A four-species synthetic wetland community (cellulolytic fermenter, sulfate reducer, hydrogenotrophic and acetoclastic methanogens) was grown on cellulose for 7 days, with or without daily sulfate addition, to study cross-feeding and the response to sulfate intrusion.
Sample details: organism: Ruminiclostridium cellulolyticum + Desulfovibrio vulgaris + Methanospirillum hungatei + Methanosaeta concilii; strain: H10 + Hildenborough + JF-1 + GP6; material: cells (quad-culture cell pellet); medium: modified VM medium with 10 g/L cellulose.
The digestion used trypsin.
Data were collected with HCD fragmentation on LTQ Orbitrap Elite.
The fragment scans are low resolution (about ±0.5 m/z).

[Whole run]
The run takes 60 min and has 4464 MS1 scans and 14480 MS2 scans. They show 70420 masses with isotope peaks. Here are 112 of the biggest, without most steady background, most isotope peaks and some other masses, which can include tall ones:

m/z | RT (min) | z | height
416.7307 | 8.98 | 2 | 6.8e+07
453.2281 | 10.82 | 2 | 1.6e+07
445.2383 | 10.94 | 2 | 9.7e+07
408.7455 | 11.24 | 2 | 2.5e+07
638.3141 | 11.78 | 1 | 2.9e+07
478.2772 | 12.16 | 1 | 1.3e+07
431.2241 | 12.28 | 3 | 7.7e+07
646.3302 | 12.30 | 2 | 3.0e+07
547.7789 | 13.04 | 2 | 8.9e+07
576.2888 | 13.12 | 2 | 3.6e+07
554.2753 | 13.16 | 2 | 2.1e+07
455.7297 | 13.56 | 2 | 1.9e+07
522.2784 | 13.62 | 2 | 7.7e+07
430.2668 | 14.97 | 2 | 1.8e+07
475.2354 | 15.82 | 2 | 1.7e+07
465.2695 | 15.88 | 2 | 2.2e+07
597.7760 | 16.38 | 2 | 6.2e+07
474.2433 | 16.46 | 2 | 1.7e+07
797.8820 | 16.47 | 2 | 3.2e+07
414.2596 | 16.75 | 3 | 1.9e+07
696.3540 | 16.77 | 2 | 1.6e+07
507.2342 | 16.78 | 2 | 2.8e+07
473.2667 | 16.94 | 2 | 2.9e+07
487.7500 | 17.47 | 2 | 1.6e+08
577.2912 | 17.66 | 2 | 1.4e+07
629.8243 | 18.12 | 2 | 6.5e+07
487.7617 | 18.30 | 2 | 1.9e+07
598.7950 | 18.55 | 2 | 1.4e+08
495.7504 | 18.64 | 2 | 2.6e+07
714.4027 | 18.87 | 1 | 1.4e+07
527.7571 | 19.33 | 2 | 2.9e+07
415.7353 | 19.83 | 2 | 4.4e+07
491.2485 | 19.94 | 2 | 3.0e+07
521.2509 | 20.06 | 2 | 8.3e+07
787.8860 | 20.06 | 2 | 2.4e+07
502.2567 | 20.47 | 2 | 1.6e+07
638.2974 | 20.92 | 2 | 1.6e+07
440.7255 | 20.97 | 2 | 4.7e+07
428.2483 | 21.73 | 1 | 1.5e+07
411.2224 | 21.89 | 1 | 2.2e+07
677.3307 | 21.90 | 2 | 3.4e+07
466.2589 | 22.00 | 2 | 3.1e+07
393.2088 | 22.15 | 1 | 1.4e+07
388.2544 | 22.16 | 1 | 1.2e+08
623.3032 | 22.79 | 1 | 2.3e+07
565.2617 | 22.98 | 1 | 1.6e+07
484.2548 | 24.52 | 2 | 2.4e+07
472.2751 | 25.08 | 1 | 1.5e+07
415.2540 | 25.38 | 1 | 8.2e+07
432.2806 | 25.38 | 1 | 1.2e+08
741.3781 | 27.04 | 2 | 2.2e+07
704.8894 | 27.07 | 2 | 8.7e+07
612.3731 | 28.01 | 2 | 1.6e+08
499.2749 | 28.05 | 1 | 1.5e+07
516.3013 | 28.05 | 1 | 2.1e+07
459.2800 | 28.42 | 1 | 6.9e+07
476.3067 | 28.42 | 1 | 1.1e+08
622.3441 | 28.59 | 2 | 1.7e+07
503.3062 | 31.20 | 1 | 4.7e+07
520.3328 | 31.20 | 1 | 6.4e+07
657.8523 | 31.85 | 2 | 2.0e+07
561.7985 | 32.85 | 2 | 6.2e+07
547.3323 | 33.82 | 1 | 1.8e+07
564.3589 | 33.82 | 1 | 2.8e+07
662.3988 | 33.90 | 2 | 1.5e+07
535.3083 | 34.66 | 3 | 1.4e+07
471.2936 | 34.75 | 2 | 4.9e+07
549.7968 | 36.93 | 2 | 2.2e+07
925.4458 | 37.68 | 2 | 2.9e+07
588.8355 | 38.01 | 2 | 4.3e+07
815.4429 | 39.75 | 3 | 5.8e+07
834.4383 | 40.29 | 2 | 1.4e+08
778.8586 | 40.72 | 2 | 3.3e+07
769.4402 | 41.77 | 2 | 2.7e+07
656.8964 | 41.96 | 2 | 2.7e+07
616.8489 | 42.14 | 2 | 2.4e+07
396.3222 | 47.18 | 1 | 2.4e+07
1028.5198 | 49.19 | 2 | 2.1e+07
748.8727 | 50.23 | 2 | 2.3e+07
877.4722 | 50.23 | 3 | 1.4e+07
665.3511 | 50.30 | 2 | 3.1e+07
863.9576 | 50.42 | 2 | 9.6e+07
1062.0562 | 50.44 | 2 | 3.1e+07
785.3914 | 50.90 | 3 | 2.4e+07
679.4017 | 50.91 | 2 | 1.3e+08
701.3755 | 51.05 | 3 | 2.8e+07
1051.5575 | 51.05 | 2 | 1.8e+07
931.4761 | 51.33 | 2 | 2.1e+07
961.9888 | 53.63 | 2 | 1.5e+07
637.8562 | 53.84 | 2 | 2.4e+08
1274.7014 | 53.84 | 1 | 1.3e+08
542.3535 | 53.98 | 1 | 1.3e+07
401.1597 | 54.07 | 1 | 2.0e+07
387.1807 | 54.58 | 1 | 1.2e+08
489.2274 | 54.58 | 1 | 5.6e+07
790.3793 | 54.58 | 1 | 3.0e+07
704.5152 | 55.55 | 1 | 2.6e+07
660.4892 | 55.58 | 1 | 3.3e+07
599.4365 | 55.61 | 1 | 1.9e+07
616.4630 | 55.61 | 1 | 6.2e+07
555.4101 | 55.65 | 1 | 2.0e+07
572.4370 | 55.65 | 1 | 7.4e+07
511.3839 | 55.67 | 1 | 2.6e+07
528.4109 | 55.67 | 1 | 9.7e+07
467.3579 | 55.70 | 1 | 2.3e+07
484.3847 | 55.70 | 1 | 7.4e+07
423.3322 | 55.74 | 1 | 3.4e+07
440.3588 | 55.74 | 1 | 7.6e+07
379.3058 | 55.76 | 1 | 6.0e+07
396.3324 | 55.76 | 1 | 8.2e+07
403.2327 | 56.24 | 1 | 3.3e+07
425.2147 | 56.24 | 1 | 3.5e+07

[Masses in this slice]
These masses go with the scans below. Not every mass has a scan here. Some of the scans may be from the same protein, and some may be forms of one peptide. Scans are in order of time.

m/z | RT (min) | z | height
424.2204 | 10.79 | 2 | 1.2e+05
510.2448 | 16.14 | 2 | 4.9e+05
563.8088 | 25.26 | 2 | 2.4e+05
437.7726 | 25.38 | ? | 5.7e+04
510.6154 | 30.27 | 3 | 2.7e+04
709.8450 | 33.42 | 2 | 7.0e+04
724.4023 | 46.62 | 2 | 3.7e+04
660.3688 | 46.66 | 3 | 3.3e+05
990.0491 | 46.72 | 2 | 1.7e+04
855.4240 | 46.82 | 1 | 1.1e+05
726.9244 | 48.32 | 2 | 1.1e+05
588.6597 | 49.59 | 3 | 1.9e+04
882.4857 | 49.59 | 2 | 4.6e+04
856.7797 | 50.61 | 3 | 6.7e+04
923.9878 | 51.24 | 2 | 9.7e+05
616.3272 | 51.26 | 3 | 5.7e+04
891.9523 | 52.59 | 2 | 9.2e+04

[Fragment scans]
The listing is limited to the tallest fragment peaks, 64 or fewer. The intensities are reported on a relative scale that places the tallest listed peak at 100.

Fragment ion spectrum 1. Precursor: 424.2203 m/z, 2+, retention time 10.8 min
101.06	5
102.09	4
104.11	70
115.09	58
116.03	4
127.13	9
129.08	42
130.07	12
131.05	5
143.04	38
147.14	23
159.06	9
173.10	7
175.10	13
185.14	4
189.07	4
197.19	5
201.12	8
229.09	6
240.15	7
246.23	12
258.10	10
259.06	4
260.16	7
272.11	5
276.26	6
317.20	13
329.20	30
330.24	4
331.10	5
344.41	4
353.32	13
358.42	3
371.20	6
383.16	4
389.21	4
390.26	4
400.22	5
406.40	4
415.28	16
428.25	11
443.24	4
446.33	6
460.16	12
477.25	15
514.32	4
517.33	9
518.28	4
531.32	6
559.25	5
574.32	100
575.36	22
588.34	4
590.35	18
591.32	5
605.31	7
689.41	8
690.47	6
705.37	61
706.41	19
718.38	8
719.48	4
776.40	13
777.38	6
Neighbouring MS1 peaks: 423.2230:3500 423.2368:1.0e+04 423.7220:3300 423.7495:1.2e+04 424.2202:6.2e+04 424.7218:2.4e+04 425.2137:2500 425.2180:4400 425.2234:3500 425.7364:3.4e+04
Best candidate: AAMGAEAVK (confidence 0.99)
Source protein: DNA-directed RNA polymerase subunit beta' (rpoC, B8I5N3)
Interpreted peaks: 574.32 is y6 | 104.11 is imm M | 705.37 is y7 | 115.09 is a2 | 129.08 is y1-H2O | 143.04 is b2 | 147.14 is y1 | 575.36 is y6 iso1 | 706.41 is y7 iso1 | 415.28 is precursor-H2O++ | 776.40 is y8 | 353.32 is y7++ | 317.20 is y3 | 246.23 is y2 | 428.25 is y4-H2O | 517.33 is y5 | 777.38 is y8 iso1 | 531.32 is b6 | 446.33 is y4 | 331.10 is b4 | 518.28 is y5 iso1

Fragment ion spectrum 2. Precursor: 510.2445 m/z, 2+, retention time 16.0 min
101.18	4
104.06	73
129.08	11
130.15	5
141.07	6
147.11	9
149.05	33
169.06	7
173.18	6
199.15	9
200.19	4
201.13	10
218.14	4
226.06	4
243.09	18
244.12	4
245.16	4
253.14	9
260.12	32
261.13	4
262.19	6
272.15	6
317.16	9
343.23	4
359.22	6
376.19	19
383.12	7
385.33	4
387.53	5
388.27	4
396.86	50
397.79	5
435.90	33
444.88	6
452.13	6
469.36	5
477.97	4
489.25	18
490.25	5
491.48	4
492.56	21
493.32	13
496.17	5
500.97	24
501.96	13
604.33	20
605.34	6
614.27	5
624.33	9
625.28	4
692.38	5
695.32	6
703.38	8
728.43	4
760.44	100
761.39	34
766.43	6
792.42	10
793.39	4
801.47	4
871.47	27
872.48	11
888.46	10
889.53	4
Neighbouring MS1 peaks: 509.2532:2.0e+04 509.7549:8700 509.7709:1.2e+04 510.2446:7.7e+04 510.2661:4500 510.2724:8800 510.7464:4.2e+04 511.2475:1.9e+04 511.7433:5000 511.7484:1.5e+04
Best candidate: MQGVDINDK (confidence 0.99)
Source protein: DNA-directed RNA polymerase subunit beta' (rpoC, B8I5N3)
Interpreted peaks: 760.44 is y7 | 761.39 is y7 iso1 | 435.90 is y8-H2O++ | 260.12 is b2 | 871.47 is y8-NH3 | 604.33 is y5 | 376.19 is y3 | 489.25 is y4 | 243.09 is b2-NH3 | 872.48 is y8-NH3 iso1 | 129.08 is y1-H2O | 888.46 is y8 | 317.16 is b3 | 147.11 is y1 | 703.38 is y6 | 262.19 is y2 | 605.34 is y5 iso1 | 444.88 is y8++ | 359.22 is y3-NH3 | 490.25 is y4 iso1 | 889.53 is y8 iso1

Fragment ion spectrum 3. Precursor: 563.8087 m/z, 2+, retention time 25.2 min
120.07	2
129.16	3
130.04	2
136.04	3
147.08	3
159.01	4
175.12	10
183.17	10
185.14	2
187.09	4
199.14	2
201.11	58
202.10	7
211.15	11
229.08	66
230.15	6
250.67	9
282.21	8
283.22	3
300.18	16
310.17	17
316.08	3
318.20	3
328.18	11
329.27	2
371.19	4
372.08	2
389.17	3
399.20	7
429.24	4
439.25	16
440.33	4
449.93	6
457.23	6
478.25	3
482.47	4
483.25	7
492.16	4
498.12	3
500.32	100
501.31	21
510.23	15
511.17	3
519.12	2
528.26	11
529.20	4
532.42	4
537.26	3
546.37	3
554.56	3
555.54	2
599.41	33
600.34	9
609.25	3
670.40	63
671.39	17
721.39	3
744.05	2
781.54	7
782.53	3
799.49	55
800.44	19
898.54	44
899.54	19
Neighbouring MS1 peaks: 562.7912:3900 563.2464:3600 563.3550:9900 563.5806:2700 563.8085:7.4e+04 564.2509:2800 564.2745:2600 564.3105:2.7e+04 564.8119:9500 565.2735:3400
Best candidate: EVVEAVPLDR (confidence 0.99)
Source protein: Hydrolase, TatD family (Ccel_0168, B8I4K2)
Interpreted peaks: 500.32 is y4 | 229.08 is b2 | 670.40 is y6 | 201.11 is a2 | 799.49 is y7 | 898.54 is y8 | 599.41 is y5 | 501.31 is y4 iso1 | 899.54 is y8 iso1 | 800.44 is y7 iso1 | 671.39 is y6 iso1 | 310.17 is b3-H2O | 300.18 is a3 | 439.25 is b4-H2O | 510.23 is b5-H2O | 328.18 is b3 | 211.15 is b2-H2O | 528.26 is b5 | 175.12 is y1 | 600.34 is y5 iso1 | 483.25 is y4-NH3 | 457.23 is b4 | 440.33 is b4-H2O iso1 | 429.24 is a4 | 529.20 is b5 iso1 | 609.25 is b6-H2O | 511.17 is b5-H2O iso1

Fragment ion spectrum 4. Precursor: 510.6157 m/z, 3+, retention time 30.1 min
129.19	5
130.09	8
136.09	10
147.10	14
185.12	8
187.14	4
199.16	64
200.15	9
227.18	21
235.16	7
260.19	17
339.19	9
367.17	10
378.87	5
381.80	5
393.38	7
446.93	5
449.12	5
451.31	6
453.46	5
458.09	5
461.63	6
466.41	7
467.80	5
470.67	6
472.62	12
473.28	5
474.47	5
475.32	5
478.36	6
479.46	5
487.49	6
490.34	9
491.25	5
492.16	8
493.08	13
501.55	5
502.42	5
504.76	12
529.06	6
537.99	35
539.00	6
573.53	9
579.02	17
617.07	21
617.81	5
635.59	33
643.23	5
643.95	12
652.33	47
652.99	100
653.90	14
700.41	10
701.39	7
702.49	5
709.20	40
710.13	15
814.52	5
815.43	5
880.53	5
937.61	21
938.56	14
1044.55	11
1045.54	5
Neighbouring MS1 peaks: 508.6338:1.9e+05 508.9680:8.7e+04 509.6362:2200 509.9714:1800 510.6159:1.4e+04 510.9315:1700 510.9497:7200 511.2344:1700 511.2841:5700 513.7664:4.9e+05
Best candidate: IIASAHGYNITELK (confidence 0.99)
Source protein: Stage III sporulation protein AA (Ccel_1916, B8I3C1)
Interpreted peaks: 199.16 is a2 | 652.33 is y12++ | 709.20 is y13++ | 537.99 is y9++ | 635.59 is b12++ | 227.18 is b2 | 617.07 is y11++ | 937.61 is y8 | 260.19 is y2 | 938.56 is y8 iso1 | 147.10 is y1 | 504.76 is precursor-H2O+++ | 367.17 is b4-H2O | 136.09 is imm Y | 490.34 is y4 | 573.53 is y10++ | 130.09 is y1-NH3 | 129.19 is y1-H2O | 880.53 is y7

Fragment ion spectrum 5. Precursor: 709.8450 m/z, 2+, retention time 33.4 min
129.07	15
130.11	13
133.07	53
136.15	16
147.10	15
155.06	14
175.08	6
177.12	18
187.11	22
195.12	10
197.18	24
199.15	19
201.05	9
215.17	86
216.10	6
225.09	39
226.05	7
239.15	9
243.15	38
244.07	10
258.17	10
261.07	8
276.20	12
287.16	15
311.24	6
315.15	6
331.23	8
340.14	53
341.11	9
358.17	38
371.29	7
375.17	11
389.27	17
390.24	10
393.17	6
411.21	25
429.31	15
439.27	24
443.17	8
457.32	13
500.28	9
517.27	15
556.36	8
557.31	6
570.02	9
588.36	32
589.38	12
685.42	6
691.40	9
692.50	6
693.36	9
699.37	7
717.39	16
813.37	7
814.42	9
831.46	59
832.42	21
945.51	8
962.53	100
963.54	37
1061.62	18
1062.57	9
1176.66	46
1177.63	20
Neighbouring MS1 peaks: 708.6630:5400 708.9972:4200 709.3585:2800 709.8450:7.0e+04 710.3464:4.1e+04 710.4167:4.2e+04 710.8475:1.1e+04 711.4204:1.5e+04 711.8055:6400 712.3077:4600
Best candidate: ELDVMNEAQLEK (confidence 0.99)
Source protein: ATPase, P-type (Transporting), HAD superfamily, subfamily IC (Ccel_0294, B8I5A1)
Interpreted peaks: 962.53 is y8 | 215.17 is a2 | 831.46 is y7 | 340.14 is b3-H2O | 1176.66 is y10 | 225.09 is b2-H2O | 358.17 is b3 | 243.15 is b2 | 963.54 is y8 iso1 | 588.36 is y5 | 439.27 is b4-H2O | 832.42 is y7 iso1 | 1177.63 is y10 iso1 | 1061.62 is y9 | 389.27 is y3 | 717.39 is y6 | 129.07 is y1-H2O | 147.10 is y1 | 517.27 is y4 | 429.31 is a4 | 457.32 is b4 | 589.38 is y5 iso1 | 276.20 is y2 | 258.17 is y2-H2O | 1062.57 is y9 iso1 | 500.28 is y4-NH3 | 814.42 is y7-NH3 or b7-NH3 | 945.51 is y8-NH3 | 371.29 is y3-H2O | 699.37 is y6-H2O | 685.42 is b6-NH3

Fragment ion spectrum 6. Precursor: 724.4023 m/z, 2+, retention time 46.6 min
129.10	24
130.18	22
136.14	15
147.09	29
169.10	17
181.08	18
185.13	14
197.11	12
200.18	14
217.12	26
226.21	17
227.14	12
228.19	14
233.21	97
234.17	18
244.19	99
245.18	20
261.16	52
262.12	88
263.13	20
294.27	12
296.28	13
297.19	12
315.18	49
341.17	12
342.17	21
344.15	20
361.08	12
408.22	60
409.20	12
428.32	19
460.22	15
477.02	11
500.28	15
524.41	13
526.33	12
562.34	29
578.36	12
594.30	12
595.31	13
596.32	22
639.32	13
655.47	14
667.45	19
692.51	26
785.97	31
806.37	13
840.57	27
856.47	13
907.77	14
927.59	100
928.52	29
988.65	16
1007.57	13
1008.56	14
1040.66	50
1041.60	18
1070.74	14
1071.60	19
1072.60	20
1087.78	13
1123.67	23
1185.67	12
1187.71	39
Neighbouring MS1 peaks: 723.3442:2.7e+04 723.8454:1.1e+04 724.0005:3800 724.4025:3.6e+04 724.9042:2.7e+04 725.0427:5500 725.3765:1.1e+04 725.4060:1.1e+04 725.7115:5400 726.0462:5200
Best candidate: FLM[+15.9949]LSANNLLAPK (confidence 0.99)
Source protein: DNA-directed RNA polymerase subunit beta' (rpoC, B8I5N3)
Interpreted peaks: 927.59 is y9 | 244.19 is y2 | 233.21 is a2 | 408.22 is b3 | 261.16 is b2 | 1040.66 is y10 | 315.18 is y3 | 1187.71 is y11 | 147.09 is y1 | 928.52 is y9 iso1 | 840.57 is y8 | 129.10 is y1-H2O | 428.32 is y4 | 1041.60 is y10 iso1 | 226.21 is y2-H2O | 655.47 is y6 | 524.41 is y5-NH3 | 409.20 is b3 iso1

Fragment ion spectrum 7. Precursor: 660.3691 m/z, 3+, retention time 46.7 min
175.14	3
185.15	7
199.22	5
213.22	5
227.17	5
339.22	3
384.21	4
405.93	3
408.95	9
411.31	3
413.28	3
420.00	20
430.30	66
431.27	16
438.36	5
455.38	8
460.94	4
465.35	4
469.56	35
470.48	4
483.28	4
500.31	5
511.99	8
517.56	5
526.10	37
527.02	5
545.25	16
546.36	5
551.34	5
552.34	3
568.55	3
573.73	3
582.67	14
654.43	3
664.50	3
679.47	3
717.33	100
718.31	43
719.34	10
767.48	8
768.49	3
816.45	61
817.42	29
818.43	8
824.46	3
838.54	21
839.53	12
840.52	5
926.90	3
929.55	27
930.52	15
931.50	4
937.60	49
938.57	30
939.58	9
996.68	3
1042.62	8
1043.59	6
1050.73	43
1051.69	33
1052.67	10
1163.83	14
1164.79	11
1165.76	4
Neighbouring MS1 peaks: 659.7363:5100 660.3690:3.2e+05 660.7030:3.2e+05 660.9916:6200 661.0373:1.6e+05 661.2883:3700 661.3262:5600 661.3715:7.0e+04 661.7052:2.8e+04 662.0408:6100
Best candidate: SKGINPGLAVIIVGDDPASR (confidence 0.99)
Source protein: Bifunctional protein FolD (folD, B8I761)
Interpreted peaks: 717.33 is y7 | 430.30 is y4 | 816.45 is y8 | 937.60 is b10 | 718.31 is y7 iso1 | 1050.73 is b11 | 526.10 is b11++ | 469.56 is b10++ | 1051.69 is b11 iso1 | 938.57 is b10 iso1 | 817.42 is y8 iso1 | 929.55 is y9 | 838.54 is b9 | 420.00 is b9++ | 545.25 is y5 | 431.27 is y4 iso1 | 930.52 is y9 iso1 | 582.67 is b12++ | 1163.83 is b12 | 839.53 is b9 iso1 | 1164.79 is b12 iso1 | 408.95 is y8++ | 1042.62 is y10 | 767.48 is b8 | 1043.59 is y10 iso1 | 546.36 is y5 iso1 | 199.22 is b2-NH3 | 500.31 is b5 | 465.35 is y9++ | 483.28 is b5-NH3 | 413.28 is y4-NH3 | 768.49 is b8 iso1 | 175.14 is y1

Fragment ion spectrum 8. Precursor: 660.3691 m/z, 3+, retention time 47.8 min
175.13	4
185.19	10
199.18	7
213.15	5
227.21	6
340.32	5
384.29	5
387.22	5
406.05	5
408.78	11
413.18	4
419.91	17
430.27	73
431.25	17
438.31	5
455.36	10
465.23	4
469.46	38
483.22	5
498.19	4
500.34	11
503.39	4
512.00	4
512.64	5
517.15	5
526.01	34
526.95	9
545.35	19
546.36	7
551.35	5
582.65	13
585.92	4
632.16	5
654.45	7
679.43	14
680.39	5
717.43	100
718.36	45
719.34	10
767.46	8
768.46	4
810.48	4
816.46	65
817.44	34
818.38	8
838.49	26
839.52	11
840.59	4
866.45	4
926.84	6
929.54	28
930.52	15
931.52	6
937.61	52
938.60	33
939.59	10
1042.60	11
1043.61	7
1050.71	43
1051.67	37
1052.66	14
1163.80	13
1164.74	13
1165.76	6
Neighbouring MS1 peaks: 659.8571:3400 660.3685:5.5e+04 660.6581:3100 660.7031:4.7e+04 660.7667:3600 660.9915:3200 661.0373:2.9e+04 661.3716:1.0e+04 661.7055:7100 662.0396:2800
Same precursor as scan 7. Recurring here: that scan's y1, y4, y5, y7, y8, y8++, y9 and y10.
Best candidate: SKGINPGLAVIIVGDDPASR (confidence 0.99)
Source protein: Bifunctional protein FolD (folD, B8I761)
Interpreted peaks: 717.43 is y7 | 430.27 is y4 | 816.46 is y8 | 937.61 is b10 | 718.36 is y7 iso1 | 1050.71 is b11 | 469.46 is b10++ | 1051.67 is b11 iso1 | 526.01 is b11++ | 817.44 is y8 iso1 | 938.60 is b10 iso1 | 929.54 is y9 | 838.49 is b9 | 545.35 is y5 | 431.25 is y4 iso1 | 419.91 is b9++ | 930.52 is y9 iso1 | 582.65 is b12++ | 1163.80 is b12 | 839.52 is b9 iso1 | 1042.60 is y10 | 500.34 is b5 | 408.78 is y8++ | 767.46 is b8 | 199.18 is b2-NH3 | 1043.61 is y10 iso1 | 546.36 is y5 iso1 | 384.29 is b8++ | 483.22 is b5-NH3 | 632.16 is b13++ | 175.13 is y1 | 768.46 is b8 iso1

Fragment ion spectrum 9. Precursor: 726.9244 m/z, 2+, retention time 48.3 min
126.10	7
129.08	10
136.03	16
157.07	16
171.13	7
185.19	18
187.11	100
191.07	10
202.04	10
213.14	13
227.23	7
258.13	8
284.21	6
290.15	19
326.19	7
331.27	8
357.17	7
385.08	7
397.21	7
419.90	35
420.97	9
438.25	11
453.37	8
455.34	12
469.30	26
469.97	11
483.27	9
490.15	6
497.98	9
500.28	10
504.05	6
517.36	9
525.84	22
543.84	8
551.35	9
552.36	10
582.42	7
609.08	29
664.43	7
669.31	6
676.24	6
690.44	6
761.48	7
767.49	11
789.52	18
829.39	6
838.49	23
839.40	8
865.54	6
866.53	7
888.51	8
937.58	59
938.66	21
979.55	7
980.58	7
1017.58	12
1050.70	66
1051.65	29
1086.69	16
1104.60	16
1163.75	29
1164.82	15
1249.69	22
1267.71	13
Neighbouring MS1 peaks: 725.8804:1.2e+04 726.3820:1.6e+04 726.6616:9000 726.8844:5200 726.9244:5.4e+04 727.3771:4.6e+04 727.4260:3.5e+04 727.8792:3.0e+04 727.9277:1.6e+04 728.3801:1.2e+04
Against scan 7, this peptide measures about 526.25 Da lighter. Shared peaks include that scan's b5, b8, b9, b9++, b10, b10++, b11 and b12. Moved by the same mass: that scan's y7 to 191.07 (y2 here), y8 to 290.15 (y3 here).
Best candidate: SKGINPGLAVIIVGD (confidence 0.99)
Source protein: Bifunctional protein FolD (folD, B8I761)
Interpreted peaks: 1050.70 is b11 | 937.58 is b10 | 419.90 is b9++ | 1051.65 is b11 iso1 | 1163.75 is b12 | 469.30 is b10++ | 838.49 is b9 | 938.66 is b10 iso1 | 290.15 is y3 | 1164.82 is b12 iso1 | 767.49 is b8 | 191.07 is y2 | 500.28 is b5 | 483.27 is b5-NH3 | 839.40 is b9 iso1

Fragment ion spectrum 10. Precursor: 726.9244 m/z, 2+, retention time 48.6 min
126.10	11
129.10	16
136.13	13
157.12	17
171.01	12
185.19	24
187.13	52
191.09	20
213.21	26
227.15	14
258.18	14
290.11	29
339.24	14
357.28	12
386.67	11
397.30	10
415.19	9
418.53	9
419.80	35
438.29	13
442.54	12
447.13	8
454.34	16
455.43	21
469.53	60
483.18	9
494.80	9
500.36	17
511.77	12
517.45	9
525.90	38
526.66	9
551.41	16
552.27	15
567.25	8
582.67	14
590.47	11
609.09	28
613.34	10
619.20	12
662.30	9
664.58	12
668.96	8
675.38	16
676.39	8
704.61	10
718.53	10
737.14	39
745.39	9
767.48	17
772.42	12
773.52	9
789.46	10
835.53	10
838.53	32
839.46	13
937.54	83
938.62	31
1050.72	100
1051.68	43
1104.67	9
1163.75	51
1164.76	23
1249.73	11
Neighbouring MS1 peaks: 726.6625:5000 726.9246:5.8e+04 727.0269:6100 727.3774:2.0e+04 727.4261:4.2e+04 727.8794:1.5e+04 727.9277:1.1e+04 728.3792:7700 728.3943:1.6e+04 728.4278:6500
Same precursor as scan 9 and at about the same time. The peaks in common include that scan's b9, b9++, b10, b10++, b11, b12, y2 and y3.
Best candidate: SKGINPGLAVIIVGD (confidence 0.99)
Source protein: Bifunctional protein FolD (folD, B8I761)
Interpreted peaks: 1050.72 is b11 | 937.54 is b10 | 469.53 is b10++ | 1163.75 is b12 | 1051.68 is b11 iso1 | 525.90 is b11++ | 419.80 is b9++ | 838.53 is b9 | 938.62 is b10 iso1 | 290.11 is y3 | 1164.76 is b12 iso1 | 191.09 is y2 | 500.36 is b5 | 767.48 is b8 | 839.46 is b9 iso1

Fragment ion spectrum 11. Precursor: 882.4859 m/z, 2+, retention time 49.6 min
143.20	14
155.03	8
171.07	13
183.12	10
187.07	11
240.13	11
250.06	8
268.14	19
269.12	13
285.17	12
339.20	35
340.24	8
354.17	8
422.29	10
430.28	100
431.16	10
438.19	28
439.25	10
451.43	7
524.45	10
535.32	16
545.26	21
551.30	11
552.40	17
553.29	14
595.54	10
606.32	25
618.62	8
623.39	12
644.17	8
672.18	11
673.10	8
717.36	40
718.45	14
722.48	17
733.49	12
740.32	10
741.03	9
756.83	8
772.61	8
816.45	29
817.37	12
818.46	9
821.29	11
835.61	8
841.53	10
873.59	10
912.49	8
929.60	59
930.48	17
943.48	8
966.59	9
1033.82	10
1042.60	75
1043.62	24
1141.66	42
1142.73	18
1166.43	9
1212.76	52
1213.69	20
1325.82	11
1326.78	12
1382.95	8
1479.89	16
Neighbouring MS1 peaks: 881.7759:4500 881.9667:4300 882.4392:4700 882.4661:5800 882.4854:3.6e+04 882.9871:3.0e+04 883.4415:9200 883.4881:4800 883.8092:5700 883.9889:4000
Against scan 7, this peptide measures about 215.13 Da lighter. The peaks in common include scan 7's y4, y5, y7, y8, y9 and y10. Moved by the same mass: scan 7's b5 to 285.17 (b3 here), b8 to 552.40 (b6 here), b9 to 623.39 (b7 here), b10 to 722.48 (b8 here), b11 to 835.61 (b9 here).
Best candidate: GINPGLAVIIVGDDPASR (confidence 0.99)
Source protein: Bifunctional protein FolD (folD, B8I761)
Interpreted peaks: 430.28 is y4 | 1042.60 is y10 | 929.60 is y9 | 1212.76 is y12 | 1141.66 is y11 | 717.36 is y7 | 816.45 is y8 | 606.32 is b7-NH3 | 1043.62 is y10 iso1 | 545.26 is y5 | 1213.69 is y12 iso1 | 268.14 is b3-NH3 | 1142.73 is y11 iso1 | 552.40 is b6 | 722.48 is b8 | 930.48 is y9 iso1 | 535.32 is b6-NH3 | 1479.89 is y15 | 718.45 is y7 iso1 | 143.20 is a2 | 171.07 is b2 | 285.17 is b3 | 817.37 is y8 iso1 | 623.39 is b7 | 1325.82 is y13 | 524.45 is a6 | 431.16 is y4 iso1 | 439.25 is b5 | 873.59 is precursor-H2O++ | 422.29 is b5-NH3 | 835.61 is b9 | 1382.95 is y14 | 354.17 is a4 | 912.49 is y9-NH3

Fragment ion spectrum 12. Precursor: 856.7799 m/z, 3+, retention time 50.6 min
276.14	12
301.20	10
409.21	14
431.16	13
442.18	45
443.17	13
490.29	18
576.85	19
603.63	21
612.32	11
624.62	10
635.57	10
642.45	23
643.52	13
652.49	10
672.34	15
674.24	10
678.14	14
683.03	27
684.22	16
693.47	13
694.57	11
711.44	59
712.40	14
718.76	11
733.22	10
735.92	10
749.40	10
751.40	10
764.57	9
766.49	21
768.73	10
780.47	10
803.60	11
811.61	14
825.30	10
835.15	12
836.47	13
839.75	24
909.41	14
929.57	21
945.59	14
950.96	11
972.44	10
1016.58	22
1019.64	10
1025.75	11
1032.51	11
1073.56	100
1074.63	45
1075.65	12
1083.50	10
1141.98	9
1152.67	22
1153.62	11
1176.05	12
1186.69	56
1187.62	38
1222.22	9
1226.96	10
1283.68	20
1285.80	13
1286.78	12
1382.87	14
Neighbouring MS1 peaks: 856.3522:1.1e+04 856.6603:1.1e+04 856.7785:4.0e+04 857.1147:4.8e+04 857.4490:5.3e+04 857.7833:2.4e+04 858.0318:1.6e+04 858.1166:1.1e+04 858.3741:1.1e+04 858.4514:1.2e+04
Best candidate: DGKPITVPTQDMVLGSYYLTIEK (confidence 0.99)
Source protein: DNA-directed RNA polymerase subunit beta' (rpoC, B8I5N3)
Interpreted peaks: 1073.56 is y9 | 711.44 is b7 | 1186.69 is y10 | 1074.63 is y9 iso1 | 1187.62 is y10 iso1 | 683.03 is b13-H2O++ | 642.45 is b12++ | 1152.67 is b11 | 1016.58 is y8 | 929.57 is y7 | 766.49 is y6 | 1283.68 is b12 | 576.85 is b11++ | 490.29 is y4 | 1382.87 is b13 | 712.40 is b7 iso1 | 811.61 is b16-H2O++ | 693.47 is b7-H2O | 1285.80 is y11 | 276.14 is y2 | 1286.78 is y11 iso1 | 1153.62 is b11 iso1 | 612.32 is b6 | 780.47 is a8 | 1019.64 is b10-H2O | 301.20 is b3

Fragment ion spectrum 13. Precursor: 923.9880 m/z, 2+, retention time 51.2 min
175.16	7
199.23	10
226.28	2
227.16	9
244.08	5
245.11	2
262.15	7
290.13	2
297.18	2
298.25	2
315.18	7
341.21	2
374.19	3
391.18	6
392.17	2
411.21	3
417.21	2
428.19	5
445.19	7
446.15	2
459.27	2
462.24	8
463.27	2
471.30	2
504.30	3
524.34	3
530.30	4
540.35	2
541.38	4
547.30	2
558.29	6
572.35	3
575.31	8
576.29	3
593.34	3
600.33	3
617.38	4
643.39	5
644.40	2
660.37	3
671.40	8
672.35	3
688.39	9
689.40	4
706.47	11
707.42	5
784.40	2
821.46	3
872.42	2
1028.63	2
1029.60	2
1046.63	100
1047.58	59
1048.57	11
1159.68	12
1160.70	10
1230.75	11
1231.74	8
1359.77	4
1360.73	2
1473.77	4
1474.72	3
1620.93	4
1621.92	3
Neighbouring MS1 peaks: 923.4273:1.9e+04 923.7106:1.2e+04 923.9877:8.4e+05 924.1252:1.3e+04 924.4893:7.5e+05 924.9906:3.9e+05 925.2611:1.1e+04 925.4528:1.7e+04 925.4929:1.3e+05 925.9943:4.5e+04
Best candidate: LIFNEAIPQDLGFVDR (confidence 0.99)
Source protein: DNA-directed RNA polymerase subunit beta' (rpoC, B8I5N3)
Interpreted peaks: 1046.63 is y9 | 1047.58 is y9 iso1 | 1159.68 is y10 | 1230.75 is y11 | 706.47 is y6 | 199.23 is a2 | 1160.70 is y10 iso1 | 227.16 is b2 | 688.39 is b6 | 1231.74 is y11 iso1 | 575.31 is y5-H2O | 671.40 is b6-NH3 | 175.16 is y1 | 707.42 is y6 iso1 | 1473.77 is y13 | 617.38 is b5 | 1620.93 is y14 | 1359.77 is y12 | 1474.72 is y13 iso1 | 1621.92 is y14 iso1 | 374.19 is b3 | 593.34 is y5 | 600.33 is b5-NH3 | 821.46 is y7 | 660.37 is a6 | 672.35 is b6-NH3 iso1 | 1029.60 is y9-NH3 | 1360.73 is y12 iso1 | 1028.63 is y9-H2O | 290.13 is y2 | 471.30 is b4-NH3 | 784.40 is b7-NH3

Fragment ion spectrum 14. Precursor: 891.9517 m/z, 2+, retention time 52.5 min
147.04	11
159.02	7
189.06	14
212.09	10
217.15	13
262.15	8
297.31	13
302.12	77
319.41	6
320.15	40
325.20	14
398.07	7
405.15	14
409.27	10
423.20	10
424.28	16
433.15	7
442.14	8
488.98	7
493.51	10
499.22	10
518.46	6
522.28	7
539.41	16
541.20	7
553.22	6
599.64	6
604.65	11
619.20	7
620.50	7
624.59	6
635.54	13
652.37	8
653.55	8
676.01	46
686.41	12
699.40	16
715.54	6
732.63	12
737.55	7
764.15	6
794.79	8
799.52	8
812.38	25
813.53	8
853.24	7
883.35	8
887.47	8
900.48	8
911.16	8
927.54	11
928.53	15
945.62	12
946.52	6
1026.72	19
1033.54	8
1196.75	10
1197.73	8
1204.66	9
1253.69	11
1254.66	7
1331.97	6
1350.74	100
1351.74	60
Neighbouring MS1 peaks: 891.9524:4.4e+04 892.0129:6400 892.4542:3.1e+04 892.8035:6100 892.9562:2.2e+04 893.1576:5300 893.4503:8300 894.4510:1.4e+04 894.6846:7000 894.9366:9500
Best candidate: TSMLPGGLVDIFEFEK (confidence 0.99)
Source protein: DNA-directed RNA polymerase subunit beta' (rpoC, B8I5N3)
Interpreted peaks: 1350.74 is y12 | 302.12 is b3-H2O | 1351.74 is y12 iso1 | 676.01 is y12++ | 320.15 is b3 | 812.38 is y6 | 1026.72 is y8 | 699.40 is y5 | 405.15 is y3-H2O or a4 | 189.06 is b2 | 732.63 is y13++ | 147.04 is y1 | 1253.69 is y11 | 927.54 is y7 | 1196.75 is y10 | 423.20 is y3 | 1197.73 is y10 iso1 | 813.53 is y6 iso1 | 433.15 is b4 | 1254.66 is y11 iso1

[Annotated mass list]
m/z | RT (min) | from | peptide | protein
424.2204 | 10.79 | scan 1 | AAMGAEAVK | rpoC
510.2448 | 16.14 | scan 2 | MQGVDINDK | rpoC
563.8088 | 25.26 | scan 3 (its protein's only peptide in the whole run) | EVVEAVPLDR | Hydrolase, TatD family (B8I4K2) (rests on one peptide)
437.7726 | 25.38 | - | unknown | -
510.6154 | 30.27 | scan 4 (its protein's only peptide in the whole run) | IIASAHGYNITELK | Stage III sporulation protein AA (B8I3C1) (rests on one peptide)
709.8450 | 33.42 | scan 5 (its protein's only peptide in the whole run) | ELDVMNEAQLEK | ATPase, P-type (Transporting), HAD superfamily, subfamily IC (B8I5A1) (rests on one peptide)
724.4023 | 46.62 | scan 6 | FLM[+15.9949]LSANNLLAPK | rpoC
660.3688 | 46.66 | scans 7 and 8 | SKGINPGLAVIIVGDDPASR | folD
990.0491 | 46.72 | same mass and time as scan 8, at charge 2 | SKGINPGLAVIIVGDDPASR | folD
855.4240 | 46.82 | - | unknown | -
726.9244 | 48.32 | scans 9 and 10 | SKGINPGLAVIIVGD | folD
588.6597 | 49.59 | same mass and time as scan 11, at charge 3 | GINPGLAVIIVGDDPASR | folD
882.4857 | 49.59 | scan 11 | GINPGLAVIIVGDDPASR | folD
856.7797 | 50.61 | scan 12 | DGKPITVPTQDMVLGSYYLTIEK | rpoC
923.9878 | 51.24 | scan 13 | LIFNEAIPQDLGFVDR | rpoC
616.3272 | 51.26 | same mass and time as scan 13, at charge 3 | LIFNEAIPQDLGFVDR | rpoC
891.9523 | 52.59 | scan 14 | TSMLPGGLVDIFEFEK | rpoC

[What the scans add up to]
- Scans 1, 2, 6, 12, 13 and 14: 6 peptides of DNA-directed RNA polymerase subunit beta' (rpoC, B8I5N3). These scans cover residues 168-176, 471-506, 561-576, 1036-1044 and 1065-1080 of its 1169 residues.
- Scans 7, 8, 9, 10 and 11: 3 peptides of Bifunctional protein FolD (folD, B8I761). These scans cover residues 28-47 of its 284 residues.